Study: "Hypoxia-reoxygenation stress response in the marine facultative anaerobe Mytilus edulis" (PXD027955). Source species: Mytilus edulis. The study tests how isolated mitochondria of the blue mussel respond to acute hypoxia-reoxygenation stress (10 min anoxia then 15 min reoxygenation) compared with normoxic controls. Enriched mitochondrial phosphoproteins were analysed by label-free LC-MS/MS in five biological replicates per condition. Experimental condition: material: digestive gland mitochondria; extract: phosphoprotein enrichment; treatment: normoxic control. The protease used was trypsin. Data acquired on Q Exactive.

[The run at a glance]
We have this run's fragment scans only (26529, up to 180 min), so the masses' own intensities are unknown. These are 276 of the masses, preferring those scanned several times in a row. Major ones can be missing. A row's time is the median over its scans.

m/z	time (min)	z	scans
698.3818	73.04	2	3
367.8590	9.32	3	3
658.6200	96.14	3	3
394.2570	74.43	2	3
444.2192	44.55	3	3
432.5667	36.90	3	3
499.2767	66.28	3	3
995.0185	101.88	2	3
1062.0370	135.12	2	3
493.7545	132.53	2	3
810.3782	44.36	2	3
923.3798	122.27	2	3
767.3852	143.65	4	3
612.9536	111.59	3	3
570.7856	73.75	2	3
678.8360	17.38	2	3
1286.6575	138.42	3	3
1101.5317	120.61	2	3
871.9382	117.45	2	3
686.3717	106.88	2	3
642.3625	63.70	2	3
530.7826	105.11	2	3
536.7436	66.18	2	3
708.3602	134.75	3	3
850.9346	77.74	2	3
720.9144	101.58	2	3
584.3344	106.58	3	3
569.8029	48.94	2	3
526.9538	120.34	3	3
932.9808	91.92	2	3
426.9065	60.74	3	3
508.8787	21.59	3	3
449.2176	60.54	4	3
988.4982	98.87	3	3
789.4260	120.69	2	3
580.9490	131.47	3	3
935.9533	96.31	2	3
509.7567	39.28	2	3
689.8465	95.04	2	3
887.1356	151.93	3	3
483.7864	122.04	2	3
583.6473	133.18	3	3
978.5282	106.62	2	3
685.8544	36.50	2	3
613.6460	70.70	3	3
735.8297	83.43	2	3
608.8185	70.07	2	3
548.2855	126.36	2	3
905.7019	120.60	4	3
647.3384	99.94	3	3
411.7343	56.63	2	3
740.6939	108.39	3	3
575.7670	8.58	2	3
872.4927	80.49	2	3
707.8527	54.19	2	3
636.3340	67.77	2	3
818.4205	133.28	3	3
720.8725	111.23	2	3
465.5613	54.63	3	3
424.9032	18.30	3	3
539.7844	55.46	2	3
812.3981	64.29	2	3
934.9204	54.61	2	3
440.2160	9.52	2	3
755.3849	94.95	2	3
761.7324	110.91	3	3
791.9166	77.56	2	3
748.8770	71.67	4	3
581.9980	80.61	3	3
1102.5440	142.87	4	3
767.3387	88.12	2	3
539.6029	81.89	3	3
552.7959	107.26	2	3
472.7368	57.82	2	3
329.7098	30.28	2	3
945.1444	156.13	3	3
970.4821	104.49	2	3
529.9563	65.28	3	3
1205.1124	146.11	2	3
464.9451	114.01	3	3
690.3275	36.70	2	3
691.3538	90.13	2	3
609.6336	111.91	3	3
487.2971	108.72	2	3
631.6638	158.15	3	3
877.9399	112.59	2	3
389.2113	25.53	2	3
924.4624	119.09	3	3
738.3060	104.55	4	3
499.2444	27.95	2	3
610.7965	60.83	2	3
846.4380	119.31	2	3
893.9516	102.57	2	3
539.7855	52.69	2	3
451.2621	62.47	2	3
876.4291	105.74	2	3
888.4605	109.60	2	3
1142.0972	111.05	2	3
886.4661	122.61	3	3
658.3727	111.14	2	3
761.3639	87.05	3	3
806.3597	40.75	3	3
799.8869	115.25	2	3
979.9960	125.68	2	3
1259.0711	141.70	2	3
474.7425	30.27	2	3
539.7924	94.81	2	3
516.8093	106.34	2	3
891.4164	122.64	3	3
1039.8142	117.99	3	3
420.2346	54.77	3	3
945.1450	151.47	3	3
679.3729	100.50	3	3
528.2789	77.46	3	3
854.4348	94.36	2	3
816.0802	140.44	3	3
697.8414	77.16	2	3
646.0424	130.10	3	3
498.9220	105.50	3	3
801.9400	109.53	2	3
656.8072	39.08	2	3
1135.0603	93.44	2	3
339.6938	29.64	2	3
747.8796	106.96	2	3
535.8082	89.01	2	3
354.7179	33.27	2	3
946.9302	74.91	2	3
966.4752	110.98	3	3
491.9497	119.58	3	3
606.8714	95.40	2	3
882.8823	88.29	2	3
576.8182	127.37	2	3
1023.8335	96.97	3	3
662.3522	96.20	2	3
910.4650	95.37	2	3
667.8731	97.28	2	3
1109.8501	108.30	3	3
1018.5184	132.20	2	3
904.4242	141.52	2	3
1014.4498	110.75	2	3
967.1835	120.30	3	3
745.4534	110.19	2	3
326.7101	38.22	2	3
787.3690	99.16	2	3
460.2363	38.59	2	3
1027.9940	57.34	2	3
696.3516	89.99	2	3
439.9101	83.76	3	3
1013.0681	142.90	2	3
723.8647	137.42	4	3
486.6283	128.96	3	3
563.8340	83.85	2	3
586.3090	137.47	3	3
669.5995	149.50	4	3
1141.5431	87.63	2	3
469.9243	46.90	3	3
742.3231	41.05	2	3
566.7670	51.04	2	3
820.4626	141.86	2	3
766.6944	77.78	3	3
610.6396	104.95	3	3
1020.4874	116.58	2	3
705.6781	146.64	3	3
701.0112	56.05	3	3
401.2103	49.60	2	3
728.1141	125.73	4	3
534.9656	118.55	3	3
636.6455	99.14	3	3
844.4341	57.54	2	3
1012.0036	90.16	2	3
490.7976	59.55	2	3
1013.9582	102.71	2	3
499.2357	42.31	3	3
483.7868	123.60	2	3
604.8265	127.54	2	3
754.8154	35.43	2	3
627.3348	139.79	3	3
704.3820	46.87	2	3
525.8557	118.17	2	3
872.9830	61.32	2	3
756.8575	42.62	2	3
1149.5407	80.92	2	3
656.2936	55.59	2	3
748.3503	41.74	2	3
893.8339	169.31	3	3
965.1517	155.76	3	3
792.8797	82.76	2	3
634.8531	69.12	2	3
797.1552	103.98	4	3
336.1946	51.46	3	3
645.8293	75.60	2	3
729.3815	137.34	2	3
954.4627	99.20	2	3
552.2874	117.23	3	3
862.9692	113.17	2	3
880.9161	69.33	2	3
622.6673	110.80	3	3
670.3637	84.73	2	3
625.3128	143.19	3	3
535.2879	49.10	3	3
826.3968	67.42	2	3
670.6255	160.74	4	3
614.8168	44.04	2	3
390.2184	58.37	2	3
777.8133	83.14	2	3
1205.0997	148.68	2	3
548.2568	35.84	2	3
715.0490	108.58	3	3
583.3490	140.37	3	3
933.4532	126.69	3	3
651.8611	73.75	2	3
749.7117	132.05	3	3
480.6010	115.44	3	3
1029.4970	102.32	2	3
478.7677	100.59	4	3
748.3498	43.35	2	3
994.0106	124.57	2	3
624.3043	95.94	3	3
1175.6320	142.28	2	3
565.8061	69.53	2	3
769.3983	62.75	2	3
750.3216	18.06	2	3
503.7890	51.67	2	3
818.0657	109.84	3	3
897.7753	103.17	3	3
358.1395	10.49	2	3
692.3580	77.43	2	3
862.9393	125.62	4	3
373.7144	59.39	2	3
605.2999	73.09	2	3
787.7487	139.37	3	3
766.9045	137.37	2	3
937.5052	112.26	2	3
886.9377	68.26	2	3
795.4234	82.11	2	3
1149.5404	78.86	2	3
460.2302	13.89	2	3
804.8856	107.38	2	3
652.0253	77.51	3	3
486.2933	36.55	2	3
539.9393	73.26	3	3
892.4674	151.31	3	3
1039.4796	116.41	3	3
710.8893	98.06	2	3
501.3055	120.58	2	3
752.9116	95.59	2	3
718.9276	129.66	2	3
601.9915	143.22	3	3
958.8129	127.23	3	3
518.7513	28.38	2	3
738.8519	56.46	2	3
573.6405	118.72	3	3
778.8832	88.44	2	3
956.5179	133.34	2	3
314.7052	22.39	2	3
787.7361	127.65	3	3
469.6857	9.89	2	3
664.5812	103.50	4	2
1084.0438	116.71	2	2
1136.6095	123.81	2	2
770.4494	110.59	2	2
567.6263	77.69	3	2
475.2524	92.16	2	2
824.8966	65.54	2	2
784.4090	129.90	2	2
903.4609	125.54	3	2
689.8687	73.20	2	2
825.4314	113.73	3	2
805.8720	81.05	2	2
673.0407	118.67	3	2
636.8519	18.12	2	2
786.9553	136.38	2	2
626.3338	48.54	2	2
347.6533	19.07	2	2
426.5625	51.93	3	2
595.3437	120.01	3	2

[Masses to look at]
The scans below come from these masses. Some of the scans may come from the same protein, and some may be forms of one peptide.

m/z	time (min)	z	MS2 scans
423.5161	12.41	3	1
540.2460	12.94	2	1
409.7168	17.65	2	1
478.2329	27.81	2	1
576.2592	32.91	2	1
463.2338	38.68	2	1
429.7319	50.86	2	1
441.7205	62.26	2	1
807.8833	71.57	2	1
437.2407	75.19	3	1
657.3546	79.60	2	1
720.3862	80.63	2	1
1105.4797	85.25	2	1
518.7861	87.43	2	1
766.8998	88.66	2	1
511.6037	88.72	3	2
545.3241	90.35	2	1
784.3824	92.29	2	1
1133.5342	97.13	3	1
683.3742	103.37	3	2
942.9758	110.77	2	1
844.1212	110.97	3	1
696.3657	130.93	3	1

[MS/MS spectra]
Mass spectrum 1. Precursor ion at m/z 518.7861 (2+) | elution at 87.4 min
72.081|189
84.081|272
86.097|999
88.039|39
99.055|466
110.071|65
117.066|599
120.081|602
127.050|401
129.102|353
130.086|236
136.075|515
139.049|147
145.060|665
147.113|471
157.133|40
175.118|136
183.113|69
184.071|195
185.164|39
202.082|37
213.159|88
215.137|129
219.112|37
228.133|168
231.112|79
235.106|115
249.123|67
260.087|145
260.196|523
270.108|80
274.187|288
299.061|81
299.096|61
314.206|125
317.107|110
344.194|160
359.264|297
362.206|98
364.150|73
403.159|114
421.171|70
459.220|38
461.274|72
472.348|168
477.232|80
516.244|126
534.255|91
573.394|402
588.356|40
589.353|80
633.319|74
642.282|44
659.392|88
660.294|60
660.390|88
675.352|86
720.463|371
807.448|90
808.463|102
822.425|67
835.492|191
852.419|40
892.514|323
Likeliest peptide: GSGDFTLVLK
Estimated probability: 0.99
Other candidates: -
Protein: Malectin-B,Malectin-A,Malectin (MEDL_4312, A0A8S3Q367)
Ion assignments: 72.081 is imm V | 84.081 is imm K-NH3 | 86.097 is imm L/I | 88.039 is imm D | 117.066 is a2+ | 120.081 is imm F | 127.050 is b2-H2O+ | 129.102 is y1-H2O+ | 130.086 is y1-NH3+ | 145.060 is b2+ | 147.113 is y1+ | 184.071 is b3-H2O+ | 185.164 is internal LV-CO | 202.082 is b3+ | 213.159 is internal LV | 215.137 is internal TL | 231.112 is internal FT-H2O | 249.123 is internal FT | 260.087 is internal SGD | 260.196 is y2+ | 299.096 is b4-H2O+ | 314.206 is internal TLV | 317.107 is b4+ | 344.194 is internal FTL-H2O | 359.264 is y3+ | 362.206 is internal FTL | 364.150 is internal DFT | 421.171 is internal GDFT | 461.274 is internal FTLV | 472.348 is y4+ | 477.232 is internal DFTL | 573.394 is y5+ | 660.294 is b7-H2O+ | 720.463 is y6+ | 835.492 is y7+ | 892.514 is y8+

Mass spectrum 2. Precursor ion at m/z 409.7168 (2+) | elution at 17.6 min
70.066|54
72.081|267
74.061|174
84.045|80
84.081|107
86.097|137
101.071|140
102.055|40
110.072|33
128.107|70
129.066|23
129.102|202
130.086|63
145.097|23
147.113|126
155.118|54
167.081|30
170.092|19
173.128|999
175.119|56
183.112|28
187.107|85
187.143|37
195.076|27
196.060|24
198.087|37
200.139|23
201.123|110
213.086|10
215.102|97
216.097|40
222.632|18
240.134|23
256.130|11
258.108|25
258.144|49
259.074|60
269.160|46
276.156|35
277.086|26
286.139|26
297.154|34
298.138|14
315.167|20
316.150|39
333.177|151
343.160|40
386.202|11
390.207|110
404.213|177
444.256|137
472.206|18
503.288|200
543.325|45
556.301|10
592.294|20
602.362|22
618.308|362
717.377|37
Likeliest peptide: SIDNLEK
Estimated probability: 0.40
Other candidates: -
Protein: Uncharacterized protein (MEDL_48190, A0A8S3TQ58), if the peptide is right
Ion assignments: 84.045 is imm E-H2O | 84.081 is imm K-NH3 | 86.097 is imm L/I | 102.055 is imm E | 129.102 is y1-H2O+ | 130.086 is y1-NH3+ | 147.113 is y1+ | 173.128 is a2+ | 183.112 is b2-H2O+ | 201.123 is b2+ | 258.144 is y2-H2O+ | 276.156 is y2+ | 298.138 is b3-H2O+ | 316.150 is b3+ | 343.160 is internal IDN | 472.206 is internal DNLE | 618.308 is y5+

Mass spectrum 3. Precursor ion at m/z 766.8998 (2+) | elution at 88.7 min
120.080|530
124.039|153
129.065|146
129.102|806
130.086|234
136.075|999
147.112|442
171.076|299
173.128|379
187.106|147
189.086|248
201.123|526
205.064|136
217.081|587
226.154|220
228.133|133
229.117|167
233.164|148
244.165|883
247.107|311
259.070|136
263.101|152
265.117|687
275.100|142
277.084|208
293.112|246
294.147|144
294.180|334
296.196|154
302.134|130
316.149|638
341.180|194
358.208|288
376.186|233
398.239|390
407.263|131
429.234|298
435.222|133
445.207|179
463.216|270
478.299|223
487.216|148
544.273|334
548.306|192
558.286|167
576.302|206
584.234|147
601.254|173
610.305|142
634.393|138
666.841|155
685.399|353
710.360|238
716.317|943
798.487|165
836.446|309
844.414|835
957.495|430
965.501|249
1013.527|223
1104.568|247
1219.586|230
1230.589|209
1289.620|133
Likeliest peptide: ISLDFIKGDADNPK
Estimated probability: 0.99
Other candidates: -
Protein: Malectin-B,Malectin-A,Malectin (MEDL_4312, A0A8S3Q367)
Ion assignments: 120.080 is imm F | 129.102 is y1-H2O+ | 130.086 is y1-NH3+ | 147.112 is y1+ | 173.128 is a2+ | 201.123 is b2+ | 226.154 is y2-H2O+ | 229.117 is internal LD | 244.165 is y2+ | 263.101 is internal DF | 296.196 is b3-H2O+ | 316.149 is internal SLD | 341.180 is y3-NH3+ | 358.208 is y3+ | 376.186 is internal LDF | 429.234 is b4+ | 463.216 is internal SLDF | 544.273 is y5+ | 548.306 is a5+ | 558.286 is b5-H2O+ | 576.302 is b5+ | 610.305 is y11++ | 666.841 is y12++ | 710.360 is y13++ | 716.317 is y7+ | 844.414 is y8+ | 957.495 is y9+ | 1104.568 is y10+ | 1219.586 is y11+ | 1289.620 is b12+
Further peaks fit a co-eluting peptide: EYEM[Oxidation]ESDGVALFK, 2+, precursor 767.34. Ions: 293.112 is b2+ | 294.180 is y2+ | 407.263 is y3+ | 478.299 is y4+ | 634.393 is y6+ | 836.446 is y8+

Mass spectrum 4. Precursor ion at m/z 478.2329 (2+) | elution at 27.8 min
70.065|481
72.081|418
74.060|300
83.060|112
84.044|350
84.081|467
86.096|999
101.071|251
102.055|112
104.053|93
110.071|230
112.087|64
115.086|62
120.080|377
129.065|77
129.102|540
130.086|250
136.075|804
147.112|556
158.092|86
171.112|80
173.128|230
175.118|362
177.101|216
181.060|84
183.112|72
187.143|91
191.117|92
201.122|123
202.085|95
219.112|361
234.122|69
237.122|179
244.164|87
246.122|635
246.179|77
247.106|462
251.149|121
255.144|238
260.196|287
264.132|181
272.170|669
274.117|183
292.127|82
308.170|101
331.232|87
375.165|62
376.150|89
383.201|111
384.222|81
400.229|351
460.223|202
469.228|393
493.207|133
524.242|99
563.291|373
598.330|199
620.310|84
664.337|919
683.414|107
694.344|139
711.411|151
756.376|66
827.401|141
Likeliest peptide: none found

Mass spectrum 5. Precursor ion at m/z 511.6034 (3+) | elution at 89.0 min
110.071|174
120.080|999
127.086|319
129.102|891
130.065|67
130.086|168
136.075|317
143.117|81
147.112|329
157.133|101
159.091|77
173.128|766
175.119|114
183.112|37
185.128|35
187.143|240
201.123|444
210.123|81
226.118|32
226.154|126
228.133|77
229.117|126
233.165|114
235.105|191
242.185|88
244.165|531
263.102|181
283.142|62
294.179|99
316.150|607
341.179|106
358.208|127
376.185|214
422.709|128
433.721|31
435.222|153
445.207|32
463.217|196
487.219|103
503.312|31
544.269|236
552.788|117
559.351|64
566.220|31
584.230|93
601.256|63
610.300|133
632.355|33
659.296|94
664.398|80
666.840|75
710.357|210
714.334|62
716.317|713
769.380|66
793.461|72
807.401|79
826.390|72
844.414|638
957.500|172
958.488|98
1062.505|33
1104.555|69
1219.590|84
The same neutral mass as scan 3, in a different charge state and at about the same time. Shared peaks include that scan's y7+, y8+, y9+, y10+, y11+, y11++, y12++ and y13++.
Likeliest peptide: ISLDFIKGDADNPK
Estimated probability: 0.99
Other candidates: -
Protein: Malectin-B,Malectin-A,Malectin (MEDL_4312, A0A8S3Q367)
Ion assignments: 120.080 is imm F | 129.102 is y1-H2O+ | 130.086 is y1-NH3+ | 147.112 is y1+ | 173.128 is a2+ | 183.112 is b2-H2O+ | 201.123 is b2+ | 226.154 is y2-H2O+ | 229.117 is internal LD | 235.105 is internal DF-CO | 242.185 is internal IK | 244.165 is y2+ | 263.102 is internal DF | 316.150 is internal SLD | 341.179 is y3-NH3+ | 358.208 is y3+ | 376.185 is internal LDF | 422.709 is y8++ | 463.217 is internal SLDF | 544.269 is y5+ | 552.788 is y10++ | 610.300 is y11++ | 659.296 is y6+ | 666.840 is y12++ | 710.357 is y13++ | 716.317 is y7+ | 844.414 is y8+ | 957.500 is y9+ | 1104.555 is y10+ | 1219.590 is y11+

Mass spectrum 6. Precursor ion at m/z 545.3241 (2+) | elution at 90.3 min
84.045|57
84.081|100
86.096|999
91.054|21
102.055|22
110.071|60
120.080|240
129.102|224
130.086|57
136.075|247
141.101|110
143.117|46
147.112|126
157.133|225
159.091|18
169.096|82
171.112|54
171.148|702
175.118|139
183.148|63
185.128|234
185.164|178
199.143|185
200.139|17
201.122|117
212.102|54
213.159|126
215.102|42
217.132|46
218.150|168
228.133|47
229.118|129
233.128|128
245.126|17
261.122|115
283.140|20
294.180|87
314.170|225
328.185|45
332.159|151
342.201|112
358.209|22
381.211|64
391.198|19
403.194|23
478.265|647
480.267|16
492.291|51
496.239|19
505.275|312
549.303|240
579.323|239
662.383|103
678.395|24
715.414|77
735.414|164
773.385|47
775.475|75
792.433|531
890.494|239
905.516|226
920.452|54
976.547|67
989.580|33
Likeliest peptide: LALGGVSAFVR
Estimated probability: 0.99
Other candidates: -
Protein: CYP46A1 (MEDL_4947, A0A8S3Q5S0)
Ion assignments: 86.096 is imm L/I | 120.080 is imm F | 157.133 is a2+ | 175.118 is y1+ | 185.128 is b2+ | 228.133 is internal LGG | 480.267 is y10-NH3++ | 492.291 is y4+ | 579.323 is y5+ | 678.395 is y6+ | 735.414 is y7+ | 792.433 is y8+ | 905.516 is y9+ | 976.547 is y10+
Further peaks fit a co-eluting peptide: VVDLLAPYAK, 2+, precursor 544.82. Ions: 147.112 is y1+ | 199.143 is b2+ | 218.150 is y2+ | 314.170 is b3+ | 381.211 is y3+ | 478.265 is y4+ | 549.303 is y5+ | 662.383 is y6+ | 890.494 is y8+

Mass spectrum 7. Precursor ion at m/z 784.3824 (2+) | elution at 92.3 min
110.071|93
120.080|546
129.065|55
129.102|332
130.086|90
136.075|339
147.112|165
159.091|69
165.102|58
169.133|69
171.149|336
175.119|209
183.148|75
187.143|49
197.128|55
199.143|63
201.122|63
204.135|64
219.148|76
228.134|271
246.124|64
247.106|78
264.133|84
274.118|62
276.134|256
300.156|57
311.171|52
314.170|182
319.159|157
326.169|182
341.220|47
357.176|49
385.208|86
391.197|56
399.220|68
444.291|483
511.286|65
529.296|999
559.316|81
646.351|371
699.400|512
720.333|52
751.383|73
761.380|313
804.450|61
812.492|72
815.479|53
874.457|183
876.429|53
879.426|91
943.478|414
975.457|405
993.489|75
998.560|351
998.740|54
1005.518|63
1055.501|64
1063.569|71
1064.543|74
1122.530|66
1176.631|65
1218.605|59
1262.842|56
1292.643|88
Likeliest peptide: no peptide assigned

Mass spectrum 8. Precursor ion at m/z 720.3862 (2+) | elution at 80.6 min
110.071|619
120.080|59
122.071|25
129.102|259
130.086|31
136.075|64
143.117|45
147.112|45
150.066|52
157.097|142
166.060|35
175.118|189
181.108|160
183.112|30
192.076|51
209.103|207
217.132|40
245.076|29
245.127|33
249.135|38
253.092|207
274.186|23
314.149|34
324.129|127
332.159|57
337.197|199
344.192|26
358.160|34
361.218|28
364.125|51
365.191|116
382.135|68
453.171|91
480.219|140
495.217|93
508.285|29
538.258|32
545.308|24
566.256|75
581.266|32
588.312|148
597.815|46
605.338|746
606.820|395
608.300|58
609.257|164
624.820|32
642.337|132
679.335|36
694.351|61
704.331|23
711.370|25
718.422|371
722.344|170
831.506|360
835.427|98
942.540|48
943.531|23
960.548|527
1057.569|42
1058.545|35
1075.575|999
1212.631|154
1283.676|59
Likeliest peptide: GVAHDEIIPFSVR
Estimated probability: 0.99
Other candidates: -
Protein: Malectin-B,Malectin-A,Malectin (MEDL_4312, A0A8S3Q367)
Ion assignments: 110.071 is imm H | 120.080 is imm F | 129.102 is a2+ | 157.097 is b2+ | 175.118 is y1+ | 181.108 is internal AH-CO | 209.103 is internal AH | 217.132 is internal PF-CO | 245.076 is internal DE | 245.127 is internal PF | 253.092 is internal HD | 274.186 is y2+ | 314.149 is internal PFS-H2O | 324.129 is internal AHD | 332.159 is internal PFS | 337.197 is a4+ | 344.192 is y3-NH3+ | 358.160 is internal DEI | 361.218 is y3+ | 364.125 is internal HDE-H2O | 365.191 is b4+ | 382.135 is internal HDE | 453.171 is internal AHDE | 480.219 is b5+ | 495.217 is internal HDEI | 508.285 is y4+ | 581.266 is a6+ | 588.312 is y5-NH3+ | 597.815 is y10-H2O++ | 605.338 is y5+ | 606.820 is y10++ | 609.257 is b6+ | 642.337 is y11++ | 694.351 is a7+ | 704.331 is b7-H2O+ | 718.422 is y6+ | 722.344 is b7+ | 831.506 is y7+ | 835.427 is b8+ | 942.540 is y8-H2O+ | 960.548 is y8+ | 1057.569 is y9-H2O+ | 1058.545 is y9-NH3+ | 1075.575 is y9+ | 1212.631 is y10+ | 1283.676 is y11+

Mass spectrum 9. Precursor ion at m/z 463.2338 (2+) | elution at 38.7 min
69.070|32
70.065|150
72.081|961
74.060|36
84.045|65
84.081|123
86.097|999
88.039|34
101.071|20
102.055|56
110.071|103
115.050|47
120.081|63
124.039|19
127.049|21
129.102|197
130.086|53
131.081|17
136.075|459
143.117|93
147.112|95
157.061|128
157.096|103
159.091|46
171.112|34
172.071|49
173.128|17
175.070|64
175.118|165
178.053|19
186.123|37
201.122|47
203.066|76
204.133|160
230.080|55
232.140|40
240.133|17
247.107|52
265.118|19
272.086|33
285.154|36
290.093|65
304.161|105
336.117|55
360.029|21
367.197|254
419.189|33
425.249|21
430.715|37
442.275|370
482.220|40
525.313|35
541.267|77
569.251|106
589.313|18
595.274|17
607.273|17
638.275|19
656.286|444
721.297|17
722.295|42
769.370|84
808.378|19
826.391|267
Likeliest peptide: VGISSDYGK
Estimated probability: 0.99
Other candidates: -
Protein: Malectin-B,Malectin-A,Malectin (MEDL_4312, A0A8S3Q367)
Ion assignments: 72.081 is imm V | 84.081 is imm K-NH3 | 86.097 is imm L/I | 88.039 is imm D | 129.102 is a2+ | 130.086 is y1-NH3+ | 136.075 is imm Y | 143.117 is internal GI-CO | 147.112 is y1+ | 157.061 is internal SS-H2O | 157.096 is b2+ | 171.112 is internal GI | 173.128 is internal IS-CO | 175.070 is internal SS | 186.123 is y2-H2O+ | 201.122 is internal IS | 203.066 is internal SD | 204.133 is y2+ | 336.117 is internal DYG | 367.197 is y3+ | 482.220 is y4+ | 569.251 is y5+ | 638.275 is y6-H2O+ | 656.286 is y6+ | 769.370 is y7+ | 808.378 is y8-H2O+ | 826.391 is y8+

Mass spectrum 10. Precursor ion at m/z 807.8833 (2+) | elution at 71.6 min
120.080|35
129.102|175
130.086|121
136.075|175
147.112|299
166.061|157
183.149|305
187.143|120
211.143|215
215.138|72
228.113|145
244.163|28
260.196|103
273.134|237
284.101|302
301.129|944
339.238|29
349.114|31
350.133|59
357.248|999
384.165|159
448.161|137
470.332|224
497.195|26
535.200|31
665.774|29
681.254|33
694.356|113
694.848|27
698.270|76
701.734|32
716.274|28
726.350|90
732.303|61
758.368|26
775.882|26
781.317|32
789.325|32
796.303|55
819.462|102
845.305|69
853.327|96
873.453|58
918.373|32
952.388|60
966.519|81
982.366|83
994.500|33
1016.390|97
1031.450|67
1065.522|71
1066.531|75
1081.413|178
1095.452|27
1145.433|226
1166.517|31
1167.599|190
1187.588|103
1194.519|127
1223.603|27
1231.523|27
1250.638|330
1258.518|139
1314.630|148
Likeliest peptide: YHM[Oxidation]SNFGYEIPIK
Estimated probability: 0.99
Other candidates: -
Protein: Malectin-B,Malectin-A,Malectin (MEDL_4312, A0A8S3Q367)
Ion assignments: 120.080 is imm F | 129.102 is y1-H2O+ | 130.086 is y1-NH3+ | 136.075 is imm Y | 147.112 is y1+ | 183.149 is internal IP-CO | 211.143 is internal IP | 260.196 is y2+ | 273.134 is a2+ | 301.129 is b2+ | 339.238 is y3-H2O+ | 349.114 is internal M[Oxidation]SN | 350.133 is internal GYE | 357.248 is y3+ | 384.165 is b3-CH4SO+ | 448.161 is b3+ | 470.332 is y4+ | 535.200 is b4+ | 694.356 is y12-CH4SO++ | 726.350 is y12++ | 732.303 is b6-CH4SO+ | 775.882 is precursor-CH4SO++ | 789.325 is b7-CH4SO+ | 796.303 is b6+ | 819.462 is y7+ | 853.327 is b7+ | 952.388 is b8-CH4SO+ | 966.519 is y8+ | 1016.390 is b8+ | 1145.433 is b9+ | 1167.599 is y10+ | 1194.519 is b10-CH4SO+ | 1250.638 is y11-CH4SO+ | 1258.518 is b10+ | 1314.630 is y11+

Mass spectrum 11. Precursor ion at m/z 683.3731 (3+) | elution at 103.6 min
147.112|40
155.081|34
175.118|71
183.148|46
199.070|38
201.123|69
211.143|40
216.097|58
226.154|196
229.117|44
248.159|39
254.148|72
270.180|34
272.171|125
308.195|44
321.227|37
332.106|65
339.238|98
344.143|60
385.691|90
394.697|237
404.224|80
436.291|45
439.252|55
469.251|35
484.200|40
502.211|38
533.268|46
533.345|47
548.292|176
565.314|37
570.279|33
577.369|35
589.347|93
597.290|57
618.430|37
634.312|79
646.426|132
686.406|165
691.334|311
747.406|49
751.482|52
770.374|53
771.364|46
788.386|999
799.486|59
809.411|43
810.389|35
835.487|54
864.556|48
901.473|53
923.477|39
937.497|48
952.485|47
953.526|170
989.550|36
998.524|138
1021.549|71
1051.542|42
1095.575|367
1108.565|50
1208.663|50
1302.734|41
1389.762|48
Likeliest peptide: GTIDDIPKLPPLPGTETQR
Estimated probability: 0.99
Other candidates: -
Protein: Malectin-B,Malectin-A,Malectin (MEDL_4312, A0A8S3Q367)
Ion assignments: 155.081 is internal PG | 175.118 is y1+ | 183.148 is internal IP-CO | 201.123 is internal ID-CO | 211.143 is internal IP | 226.154 is internal PK | 229.117 is internal ID | 254.148 is b3-H2O+ | 308.195 is internal LPP | 339.238 is internal IPK | 344.143 is internal IDD | 385.691 is y7-H2O++ | 394.697 is y7++ | 404.224 is y3+ | 436.291 is internal PKLP | 484.200 is b5-H2O+ | 502.211 is b5+ | 533.268 is y4+ | 533.345 is internal PKLPP | 548.292 is y10++ | 565.314 is b11-H2O++ | 597.290 is b6-H2O+ | 634.312 is y5+ | 646.426 is internal PKLPPL | 691.334 is y6+ | 770.374 is y7-H2O+ | 771.364 is y7-NH3+ | 788.386 is y7+ | 901.473 is y8+ | 937.497 is b18++ | 953.526 is b9+ | 998.524 is y9+ | 1095.575 is y10+ | 1208.663 is y11+

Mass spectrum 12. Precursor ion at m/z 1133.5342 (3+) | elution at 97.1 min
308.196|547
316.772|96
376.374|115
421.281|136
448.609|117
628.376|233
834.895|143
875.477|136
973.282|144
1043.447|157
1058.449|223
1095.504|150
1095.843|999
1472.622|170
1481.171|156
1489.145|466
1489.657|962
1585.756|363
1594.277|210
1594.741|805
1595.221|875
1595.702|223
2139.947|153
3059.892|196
Likeliest peptide: LPPLPGTETQRDFDDEEEEVEEVDQQKPK selected as M+1
Estimated probability: 0.30
Other candidates: LPPLPGTETQ[Deamidated]RDFDDEEEEVEEVDQQKPK (0.30)
Deamidation and a 13C precursor both add about 1 Da.
Protein: Malectin-B,Malectin-A,Malectin (MEDL_4312, A0A8S3Q367), if the peptide is right
Ion assignments (best match): 308.196 is b3+ | 421.281 is b4+ | 628.376 is y5+ | 1095.504 is y28+++ | 1095.843 is y28+++ M+1 | 1489.145 is y25++ | 1489.657 is y25++ M+1

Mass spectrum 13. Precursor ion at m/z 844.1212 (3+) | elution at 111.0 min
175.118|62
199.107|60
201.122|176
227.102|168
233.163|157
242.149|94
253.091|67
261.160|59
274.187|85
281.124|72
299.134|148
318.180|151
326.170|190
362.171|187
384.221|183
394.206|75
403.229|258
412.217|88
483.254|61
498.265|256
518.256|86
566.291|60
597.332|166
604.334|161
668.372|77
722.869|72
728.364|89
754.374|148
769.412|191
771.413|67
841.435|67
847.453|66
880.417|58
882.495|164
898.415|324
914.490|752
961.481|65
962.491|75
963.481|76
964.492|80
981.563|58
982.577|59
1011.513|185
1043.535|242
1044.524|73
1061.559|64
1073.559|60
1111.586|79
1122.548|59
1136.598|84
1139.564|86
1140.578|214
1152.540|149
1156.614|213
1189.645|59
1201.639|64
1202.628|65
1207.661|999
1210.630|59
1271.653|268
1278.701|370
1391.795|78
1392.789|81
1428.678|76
Likeliest peptide: SGPGIATGGAEIQIAPEVLTAVHDVK
Estimated probability: 0.99
Other candidates: -
Protein: Coactosin-like protein (MEDL_36084, A0A8S3SND5)
Ion assignments: 199.107 is internal PE-CO | 227.102 is internal PE | 242.149 is internal IQ | 253.091 is internal HD | 281.124 is b4-H2O+ | 299.134 is b4+ | 326.170 is internal PEV | 384.221 is a5+ | 394.206 is b5-H2O+ | 412.217 is b5+ | 483.254 is b6+ | 498.265 is y4+ | 566.291 is b7-H2O+ | 597.332 is y5+ | 604.334 is y11++ | 668.372 is y6+ | 769.412 is y7+ | 880.417 is b11-H2O+ | 882.495 is y8+ | 898.415 is b11+ | 981.563 is y9+ | 1011.513 is b12+ | 1122.548 is b13-NH3+ | 1136.598 is y23-NH3++ | 1139.564 is b13+ | 1189.645 is y11-H2O+ | 1207.661 is y11+ | 1278.701 is y12+ | 1391.795 is y13+ | 1392.789 is y13+ M+1

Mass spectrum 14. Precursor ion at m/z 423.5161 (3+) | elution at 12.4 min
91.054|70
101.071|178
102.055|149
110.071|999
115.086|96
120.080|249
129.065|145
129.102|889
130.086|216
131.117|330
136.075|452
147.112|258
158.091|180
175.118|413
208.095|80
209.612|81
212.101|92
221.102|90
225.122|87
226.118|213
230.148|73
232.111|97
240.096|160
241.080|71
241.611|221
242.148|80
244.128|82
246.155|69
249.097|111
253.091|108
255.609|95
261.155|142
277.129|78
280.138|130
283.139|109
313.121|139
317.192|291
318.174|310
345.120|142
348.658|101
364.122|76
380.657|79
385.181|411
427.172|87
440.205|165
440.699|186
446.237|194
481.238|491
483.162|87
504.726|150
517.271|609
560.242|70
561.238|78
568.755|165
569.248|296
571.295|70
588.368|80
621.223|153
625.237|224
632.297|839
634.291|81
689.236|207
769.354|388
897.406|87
Likeliest peptide: AAHM[Oxidation]M[Oxidation]DVYGNK
Estimated probability: 0.99
Other candidates: -
Protein: ACAD10 (MEDL_20512, A0A8S3RMB1)
Ion assignments: 110.071 is imm H | 115.086 is a2+ | 129.102 is y1-H2O+ | 130.086 is y1-NH3+ | 136.075 is imm Y | 147.112 is y1+ | 244.128 is y2-NH3+ | 261.155 is y2+ | 280.138 is b3+ | 318.174 is y3+ | 345.120 is b6++ | 427.172 is b4+ | 481.238 is y4+ | 625.237 is b6-CH4SO+ | 689.236 is b6+

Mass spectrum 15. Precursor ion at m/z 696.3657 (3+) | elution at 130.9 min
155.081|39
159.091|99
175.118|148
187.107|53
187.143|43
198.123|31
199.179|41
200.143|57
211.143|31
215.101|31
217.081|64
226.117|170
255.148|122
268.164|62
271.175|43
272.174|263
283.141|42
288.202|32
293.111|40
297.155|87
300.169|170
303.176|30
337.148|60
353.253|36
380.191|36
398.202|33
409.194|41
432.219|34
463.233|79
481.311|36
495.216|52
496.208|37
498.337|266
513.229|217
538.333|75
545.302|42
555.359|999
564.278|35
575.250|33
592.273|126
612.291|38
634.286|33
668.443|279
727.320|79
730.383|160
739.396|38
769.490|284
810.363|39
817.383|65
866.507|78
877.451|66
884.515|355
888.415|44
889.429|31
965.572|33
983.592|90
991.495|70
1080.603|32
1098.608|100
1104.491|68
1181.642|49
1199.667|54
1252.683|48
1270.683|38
Likeliest peptide: WLYEPQATDVDTLGPLIR
Estimated probability: 0.99
Other candidates: -
Protein: UspA domain-containing protein (MEDL_14605, A0A8S3R098)
Ion assignments: 155.081 is internal GP | 159.091 is imm W | 175.118 is y1+ | 187.107 is internal DV-CO | 198.123 is internal PQ-CO | 211.143 is internal PL | 215.101 is internal DV | 217.081 is internal TD | 226.117 is internal PQ | 268.164 is internal LGP | 271.175 is y2-NH3+ | 272.174 is a2+ | 288.202 is y2+ | 293.111 is internal YE | 297.155 is internal PQA | 300.169 is b2+ | 398.202 is internal PQAT | 463.233 is b3+ | 481.311 is y4-NH3+ | 498.337 is y4+ | 513.229 is internal PQATD | 538.333 is y5-NH3+ | 555.359 is y5+ | 564.278 is a4+ | 592.273 is b4+ | 612.291 is internal PQATDV | 668.443 is y6+ | 739.396 is y14-H2O++ | 769.490 is y7+ | 817.383 is b6+ | 866.507 is y8-H2O+ | 884.515 is y8+ | 888.415 is b7+ | 965.572 is y9-H2O+ | 983.592 is y9+ | 1080.603 is y10-H2O+ | 1098.608 is y10+ | 1104.491 is b9+ | 1181.642 is y11-H2O+ | 1199.667 is y11+ | 1252.683 is y12-H2O+ | 1270.683 is y12+

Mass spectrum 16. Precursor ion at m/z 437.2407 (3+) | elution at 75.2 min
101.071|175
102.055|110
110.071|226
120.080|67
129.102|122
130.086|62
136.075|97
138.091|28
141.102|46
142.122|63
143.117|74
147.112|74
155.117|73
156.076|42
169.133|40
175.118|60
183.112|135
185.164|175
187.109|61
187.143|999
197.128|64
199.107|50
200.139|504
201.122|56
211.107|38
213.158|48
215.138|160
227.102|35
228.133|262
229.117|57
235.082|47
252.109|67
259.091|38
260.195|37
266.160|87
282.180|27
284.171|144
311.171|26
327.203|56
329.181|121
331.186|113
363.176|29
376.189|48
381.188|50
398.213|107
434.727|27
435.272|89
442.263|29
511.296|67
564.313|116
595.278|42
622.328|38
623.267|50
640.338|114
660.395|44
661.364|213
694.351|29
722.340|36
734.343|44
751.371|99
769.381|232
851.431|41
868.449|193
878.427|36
Likeliest peptide: TLNLVEELNHK
Estimated probability: 0.99
Other candidates: -
Protein: Dynamin N-terminal domain-containing protein (MEDL_31692, A0A8S3SIR4)
Ion assignments: 102.055 is imm E | 110.071 is imm H | 129.102 is y1-H2O+ | 130.086 is y1-NH3+ | 147.112 is y1+ | 185.164 is internal LV-CO | 187.143 is a2+ | 197.128 is b2-H2O+ | 200.139 is internal LN-CO | 201.122 is internal VE-CO | 211.107 is internal VE-H2O | 213.158 is internal LV | 215.138 is b2+ | 228.133 is internal LN | 229.117 is internal VE | 252.109 is internal NH | 259.091 is internal EE | 266.160 is y2-H2O+ | 284.171 is y2+ | 311.171 is b3-H2O+ | 327.203 is internal NLV | 329.181 is b3+ | 376.189 is y6-H2O++ | 381.188 is y3-NH3+ | 398.213 is y3+ | 434.727 is y7++ | 442.263 is b4+ | 511.296 is y4+ | 622.328 is y5-H2O+ | 640.338 is y5+ | 751.371 is y6-H2O+ | 769.381 is y6+ | 851.431 is y7-NH3+ | 868.449 is y7+

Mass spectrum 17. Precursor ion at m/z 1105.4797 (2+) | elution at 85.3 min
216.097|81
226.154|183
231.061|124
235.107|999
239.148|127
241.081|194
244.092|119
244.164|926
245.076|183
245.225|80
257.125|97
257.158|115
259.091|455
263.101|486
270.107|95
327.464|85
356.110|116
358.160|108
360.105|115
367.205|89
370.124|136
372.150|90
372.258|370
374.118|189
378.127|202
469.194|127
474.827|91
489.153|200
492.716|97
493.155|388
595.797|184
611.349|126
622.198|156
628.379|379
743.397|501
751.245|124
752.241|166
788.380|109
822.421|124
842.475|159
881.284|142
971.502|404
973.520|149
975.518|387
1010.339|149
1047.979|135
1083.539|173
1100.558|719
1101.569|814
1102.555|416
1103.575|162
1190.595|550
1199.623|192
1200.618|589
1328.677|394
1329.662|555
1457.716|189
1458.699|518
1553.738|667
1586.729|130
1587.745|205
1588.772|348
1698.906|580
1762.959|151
Likeliest peptide: DFDDEEEEVEEVDQQKPK selected as M+2
Estimated probability: 0.99
Other candidates: -
Protein: Malectin-B,Malectin-A,Malectin (MEDL_4312, A0A8S3Q367)
Ion assignments: 216.097 is internal DQ-CO | 226.154 is y2-H2O+ | 231.061 is internal DD | 235.107 is a2+ | 241.081 is internal EE-H2O | 244.092 is internal DQ | 244.164 is y2+ | 245.076 is internal DE | 257.125 is internal QQ | 257.158 is internal QK | 259.091 is internal EE | 263.101 is b2+ | 356.110 is internal DEE-H2O | 358.160 is internal EEV | 360.105 is internal DDE | 372.150 is internal DQQ | 372.258 is y3+ | 374.118 is internal DEE | 378.127 is b3+ | 493.155 is b4+ | 611.349 is y5-NH3+ | 622.198 is b5+ | 628.379 is y5+ | 743.397 is y6+ | 751.245 is b6+ | 842.475 is y7+ | 971.502 is y8+ | 1083.539 is y9-NH3+ | 1100.558 is y9+ | 1101.569 is y9+ M+1 | 1199.623 is y10+ | 1200.618 is y10+ M+1 | 1328.677 is y11+ | 1457.716 is y12+ | 1586.729 is y13+ | 1587.745 is y13+ M+1

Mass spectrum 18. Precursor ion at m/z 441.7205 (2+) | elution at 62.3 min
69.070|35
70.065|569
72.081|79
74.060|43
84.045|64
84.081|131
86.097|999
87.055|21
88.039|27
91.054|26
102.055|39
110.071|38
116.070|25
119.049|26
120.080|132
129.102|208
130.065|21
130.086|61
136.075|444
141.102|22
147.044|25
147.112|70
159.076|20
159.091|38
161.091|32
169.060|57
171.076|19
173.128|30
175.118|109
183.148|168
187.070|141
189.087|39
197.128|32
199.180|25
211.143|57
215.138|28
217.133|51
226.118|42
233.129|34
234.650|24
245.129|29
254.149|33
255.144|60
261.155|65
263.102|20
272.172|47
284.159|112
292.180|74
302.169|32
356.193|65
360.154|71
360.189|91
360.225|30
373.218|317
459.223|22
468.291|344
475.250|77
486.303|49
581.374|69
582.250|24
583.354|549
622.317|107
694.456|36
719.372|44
Likeliest peptide: YPFDVNK
Estimated probability: 0.99
Other candidates: -
Protein: Dynamin N-terminal domain-containing protein (MEDL_31692, A0A8S3SIR4)
Ion assignments: 70.065 is imm P | 72.081 is imm V | 84.081 is imm K-NH3 | 87.055 is imm N | 88.039 is imm D | 120.080 is imm F | 129.102 is y1-H2O+ | 130.086 is y1-NH3+ | 136.075 is imm Y | 147.112 is y1+ | 233.129 is a2+ | 261.155 is y2+ | 360.154 is internal PFD | 360.189 is y6++ | 360.225 is y3+ | 459.223 is internal PFDV | 475.250 is y4+ | 622.317 is y5+ | 719.372 is y6+

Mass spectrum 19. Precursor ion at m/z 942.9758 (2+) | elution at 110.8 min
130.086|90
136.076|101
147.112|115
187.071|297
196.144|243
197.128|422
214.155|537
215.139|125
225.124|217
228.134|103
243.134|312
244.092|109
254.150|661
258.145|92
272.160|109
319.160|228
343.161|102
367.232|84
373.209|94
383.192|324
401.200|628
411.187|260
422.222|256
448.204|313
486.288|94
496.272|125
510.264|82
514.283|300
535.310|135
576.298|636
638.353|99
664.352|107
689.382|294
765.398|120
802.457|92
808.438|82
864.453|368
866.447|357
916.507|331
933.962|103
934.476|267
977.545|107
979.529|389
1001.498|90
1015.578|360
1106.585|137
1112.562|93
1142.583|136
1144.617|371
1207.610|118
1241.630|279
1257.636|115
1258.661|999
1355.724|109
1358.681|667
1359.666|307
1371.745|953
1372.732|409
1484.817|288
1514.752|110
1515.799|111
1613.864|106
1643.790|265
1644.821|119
Likeliest peptide: QIEGVTDYLTTEISTSK
Estimated probability: 0.99
Other candidates: -
Protein: Dynamin N-terminal domain-containing protein (MEDL_31692, A0A8S3SIR4)
Ion assignments: 130.086 is y1-NH3+ | 136.076 is imm Y | 147.112 is y1+ | 214.155 is a2+ | 225.124 is b2-NH3+ | 258.145 is internal GVT | 411.187 is b4-NH3+ | 422.222 is y4+ | 510.264 is b5-NH3+ | 535.310 is y5+ | 664.352 is y6+ | 765.398 is y7+ | 866.447 is y8+ | 933.962 is precursor-H2O++ | 934.476 is precursor-NH3++ | 979.529 is y9+ | 1001.498 is b9-H2O+ | 1142.583 is y10+ | 1257.636 is y11+ | 1358.681 is y12+ | 1514.752 is y14+ | 1643.790 is y15+
Further peaks fit a co-eluting peptide: GTIEILNEVNLIKEGDK, 2+, precursor 943.02. Ions: 272.160 is b3+ | 319.160 is y3+ | 401.200 is b4+ | 448.204 is y4+ | 514.283 is b5+ | 576.298 is y5+ | 689.382 is y6+ | 916.507 is y8+ | 1015.578 is y9+ | 1144.617 is y10+ | 1258.661 is y11+ | 1371.745 is y12+ | 1613.864 is y14+

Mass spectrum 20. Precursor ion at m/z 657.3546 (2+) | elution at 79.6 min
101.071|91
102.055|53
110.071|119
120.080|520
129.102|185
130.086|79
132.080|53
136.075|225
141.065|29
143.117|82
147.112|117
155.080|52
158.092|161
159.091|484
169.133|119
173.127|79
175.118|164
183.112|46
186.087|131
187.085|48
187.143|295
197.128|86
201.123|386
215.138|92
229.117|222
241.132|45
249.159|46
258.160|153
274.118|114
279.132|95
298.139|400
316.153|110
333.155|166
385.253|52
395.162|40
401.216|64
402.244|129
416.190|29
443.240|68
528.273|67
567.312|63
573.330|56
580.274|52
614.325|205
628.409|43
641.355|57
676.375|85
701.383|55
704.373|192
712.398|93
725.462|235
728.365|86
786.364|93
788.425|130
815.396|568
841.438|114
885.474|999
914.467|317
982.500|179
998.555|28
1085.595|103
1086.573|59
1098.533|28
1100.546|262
Likeliest peptide: DLSLPSQSTPIR
Estimated probability: 0.99
Other candidates: -
Protein: SRCR domain-containing protein (MEDL_37353, A0A8S3SWP0)
Ion assignments: 101.071 is imm Q | 158.092 is y1-NH3+ | 175.118 is y1+ | 201.123 is a2+ | 229.117 is b2+ | 298.139 is b3-H2O+ | 316.153 is b3+ | 385.253 is y3+ | 443.240 is y8++ | 573.330 is y5+ | 701.383 is y6+ | 788.425 is y7+ | 885.474 is y8+ | 998.555 is y9+ | 1085.595 is y10+

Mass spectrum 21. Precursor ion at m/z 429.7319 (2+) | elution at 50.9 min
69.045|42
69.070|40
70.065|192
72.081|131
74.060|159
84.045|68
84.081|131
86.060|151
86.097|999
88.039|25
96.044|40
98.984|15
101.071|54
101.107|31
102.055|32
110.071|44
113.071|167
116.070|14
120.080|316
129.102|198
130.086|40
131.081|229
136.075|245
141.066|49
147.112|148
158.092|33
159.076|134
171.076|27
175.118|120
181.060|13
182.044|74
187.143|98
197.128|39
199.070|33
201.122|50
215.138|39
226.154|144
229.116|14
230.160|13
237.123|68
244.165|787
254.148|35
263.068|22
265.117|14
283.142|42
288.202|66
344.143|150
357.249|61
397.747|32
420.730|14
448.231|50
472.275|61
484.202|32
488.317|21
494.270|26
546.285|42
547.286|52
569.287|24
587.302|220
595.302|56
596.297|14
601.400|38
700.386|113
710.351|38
Likeliest peptide: GTIDDIPK
Estimated probability: 0.99
Other candidates: -
Protein: Malectin-B,Malectin-A,Malectin (MEDL_4312, A0A8S3Q367)
Ion assignments: 70.065 is imm P | 74.060 is imm T | 84.081 is imm K-NH3 | 86.097 is imm L/I | 88.039 is imm D | 101.107 is imm K | 129.102 is y1-H2O+ | 130.086 is y1-NH3+ | 131.081 is a2+ | 141.066 is b2-H2O+ | 147.112 is y1+ | 159.076 is b2+ | 187.143 is internal TI-CO | 197.128 is internal TI-H2O | 201.122 is internal ID-CO | 215.138 is internal TI | 226.154 is y2-H2O+ | 229.116 is internal ID | 244.165 is y2+ | 254.148 is b3-H2O+ | 344.143 is internal IDD | 357.249 is y3+ | 420.730 is precursor-H2O++ | 472.275 is y4+ | 484.202 is b5-H2O+ | 569.287 is y5-H2O+ | 587.302 is y5+ | 700.386 is y6+

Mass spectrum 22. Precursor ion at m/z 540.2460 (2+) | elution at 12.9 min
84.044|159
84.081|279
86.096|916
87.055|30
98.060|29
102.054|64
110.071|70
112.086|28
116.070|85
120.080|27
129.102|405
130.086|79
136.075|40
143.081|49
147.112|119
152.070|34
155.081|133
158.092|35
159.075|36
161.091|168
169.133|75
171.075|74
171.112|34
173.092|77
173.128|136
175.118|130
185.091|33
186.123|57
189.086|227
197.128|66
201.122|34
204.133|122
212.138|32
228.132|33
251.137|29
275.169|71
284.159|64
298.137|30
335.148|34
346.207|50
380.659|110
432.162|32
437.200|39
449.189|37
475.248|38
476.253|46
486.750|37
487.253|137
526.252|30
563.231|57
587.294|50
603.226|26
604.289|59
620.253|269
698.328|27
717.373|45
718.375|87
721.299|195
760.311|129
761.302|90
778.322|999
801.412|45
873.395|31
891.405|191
Likeliest peptide: TSIGTGNNC[Carbamidomethyl]R
Estimated probability: 0.99
Other candidates: -
Protein: SRCR domain-containing protein (MEDL_37353, A0A8S3SWP0)
Ion assignments: 86.096 is imm L/I | 87.055 is imm N | 112.086 is imm R-NH3 | 158.092 is y1-NH3+ | 159.075 is internal GT | 161.091 is a2+ | 171.075 is b2-H2O+ | 171.112 is internal IG | 173.128 is internal SI-CO | 175.118 is y1+ | 189.086 is b2+ | 201.122 is internal SI | 284.159 is b3-H2O+ | 335.148 is y2+ | 380.659 is y7-H2O++ | 432.162 is y3-NH3+ | 437.200 is y8-H2O++ | 449.189 is y3+ | 563.231 is y4+ | 603.226 is y5-NH3+ | 620.253 is y5+ | 721.299 is y6+ | 760.311 is y7-H2O+ | 761.302 is y7-NH3+ | 778.322 is y7+ | 873.395 is y8-H2O+ | 891.405 is y8+

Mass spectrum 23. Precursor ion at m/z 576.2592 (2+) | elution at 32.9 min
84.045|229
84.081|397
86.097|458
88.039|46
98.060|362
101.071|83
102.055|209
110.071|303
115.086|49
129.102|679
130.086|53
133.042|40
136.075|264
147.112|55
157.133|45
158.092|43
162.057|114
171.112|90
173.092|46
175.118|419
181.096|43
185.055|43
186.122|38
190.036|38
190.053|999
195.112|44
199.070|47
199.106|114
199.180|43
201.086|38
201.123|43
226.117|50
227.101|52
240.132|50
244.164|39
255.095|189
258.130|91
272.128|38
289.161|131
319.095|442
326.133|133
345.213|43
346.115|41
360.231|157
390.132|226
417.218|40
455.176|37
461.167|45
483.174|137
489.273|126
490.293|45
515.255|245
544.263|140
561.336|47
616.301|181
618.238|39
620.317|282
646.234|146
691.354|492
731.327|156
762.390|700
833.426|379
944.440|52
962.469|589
Likeliest peptide: [Acetyl]-M[Oxidation]EAAAMEGKR
Estimated probability: 0.90
Other candidates: -
Protein: a variant or close relative of UspA domain-containing protein (MEDL_14605, A0A8S3R098)
Ion assignments: 84.045 is imm E-H2O | 84.081 is imm K-NH3 | 102.055 is imm E | 158.092 is y1-NH3+ | 162.057 is a1+ | 173.092 is internal EA-CO | 175.118 is y1+ | 186.122 is internal GK | 190.053 is b1+ | 201.086 is internal EA | 255.095 is b2-CH4SO+ | 319.095 is b2+ | 326.133 is b3-CH4SO+ | 360.231 is y3+ | 390.132 is b3+ | 417.218 is y8++ | 461.167 is b4+ | 489.273 is y4+ | 544.263 is precursor-CH4SO++ | 620.317 is y5+ | 691.354 is y6+ | 762.390 is y7+ | 833.426 is y8+ | 962.469 is y9+

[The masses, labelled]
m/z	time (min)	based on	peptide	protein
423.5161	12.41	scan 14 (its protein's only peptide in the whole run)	AAHM[Oxidation]M[Oxidation]DVYGNK	ACAD10 (A0A8S3RMB1) (rests on one peptide)
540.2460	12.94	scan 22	TSIGTGNNC[Carbamidomethyl]R	SRCR domain-containing protein (A0A8S3SWP0)
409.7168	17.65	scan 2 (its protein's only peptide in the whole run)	SIDNLEK (only a guess)	Uncharacterized protein (A0A8S3TQ58), if the peptide is right (rests on one peptide)
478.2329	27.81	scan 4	no label	-
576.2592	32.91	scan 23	[Acetyl]-M[Oxidation]EAAAMEGKR	a variant or close relative of UspA domain-containing protein (A0A8S3R098)
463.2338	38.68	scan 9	VGISSDYGK	Malectin-B,Malectin-A,Malectin (A0A8S3Q367)
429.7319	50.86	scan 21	GTIDDIPK	Malectin-B,Malectin-A,Malectin (A0A8S3Q367)
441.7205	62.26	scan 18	YPFDVNK	Dynamin N-terminal domain-containing protein (A0A8S3SIR4)
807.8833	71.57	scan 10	YHM[Oxidation]SNFGYEIPIK	Malectin-B,Malectin-A,Malectin (A0A8S3Q367)
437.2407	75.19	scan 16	TLNLVEELNHK	Dynamin N-terminal domain-containing protein (A0A8S3SIR4)
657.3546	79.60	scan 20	DLSLPSQSTPIR	SRCR domain-containing protein (A0A8S3SWP0)
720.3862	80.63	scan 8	GVAHDEIIPFSVR	Malectin-B,Malectin-A,Malectin (A0A8S3Q367)
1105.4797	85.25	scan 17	DFDDEEEEVEEVDQQKPK selected as M+2	Malectin-B,Malectin-A,Malectin (A0A8S3Q367)
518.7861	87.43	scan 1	GSGDFTLVLK	Malectin-B,Malectin-A,Malectin (A0A8S3Q367)
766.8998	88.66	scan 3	ISLDFIKGDADNPK	Malectin-B,Malectin-A,Malectin (A0A8S3Q367)
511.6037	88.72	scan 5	ISLDFIKGDADNPK	Malectin-B,Malectin-A,Malectin (A0A8S3Q367)
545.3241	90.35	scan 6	LALGGVSAFVR	CYP46A1 (A0A8S3Q5S0)
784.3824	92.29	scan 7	no label	-
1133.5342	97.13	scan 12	LPPLPGTETQRDFDDEEEEVEEVDQQKPK selected as M+1 (only a guess)	Malectin-B,Malectin-A,Malectin (A0A8S3Q367), if the peptide is right
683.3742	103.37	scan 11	GTIDDIPKLPPLPGTETQR	Malectin-B,Malectin-A,Malectin (A0A8S3Q367)
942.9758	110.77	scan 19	QIEGVTDYLTTEISTSK	Dynamin N-terminal domain-containing protein (A0A8S3SIR4)
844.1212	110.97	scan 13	SGPGIATGGAEIQIAPEVLTAVHDVK	Coactosin-like protein (A0A8S3SND5)
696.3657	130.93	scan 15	WLYEPQATDVDTLGPLIR	UspA domain-containing protein (A0A8S3R098)

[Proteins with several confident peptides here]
- Scans 1, 3, 5, 8, 9, 10, 11, 17 and 21: 8 peptides of Malectin-B,Malectin-A,Malectin (MEDL_4312, A0A8S3Q367). These scans cover residues 71-79, 99-121, 158-170, 188-201 and 210-246 of its 288 residues. Scan 12 may belong here too.
- Scans 15 and 23: 2 peptides of UspA domain-containing protein (MEDL_14605, A0A8S3R098) or of its close relatives.
- Scans 16, 18 and 19: 3 peptides of Dynamin N-terminal domain-containing protein (MEDL_31692, A0A8S3SIR4). These scans cover residues 123-139, 161-167 and 194-204 of its 432 residues.
- Scans 20 and 22: 2 peptides of SRCR domain-containing protein (MEDL_37353, A0A8S3SWP0). These scans cover residues 193-204 and 257-266 of its 1489 residues.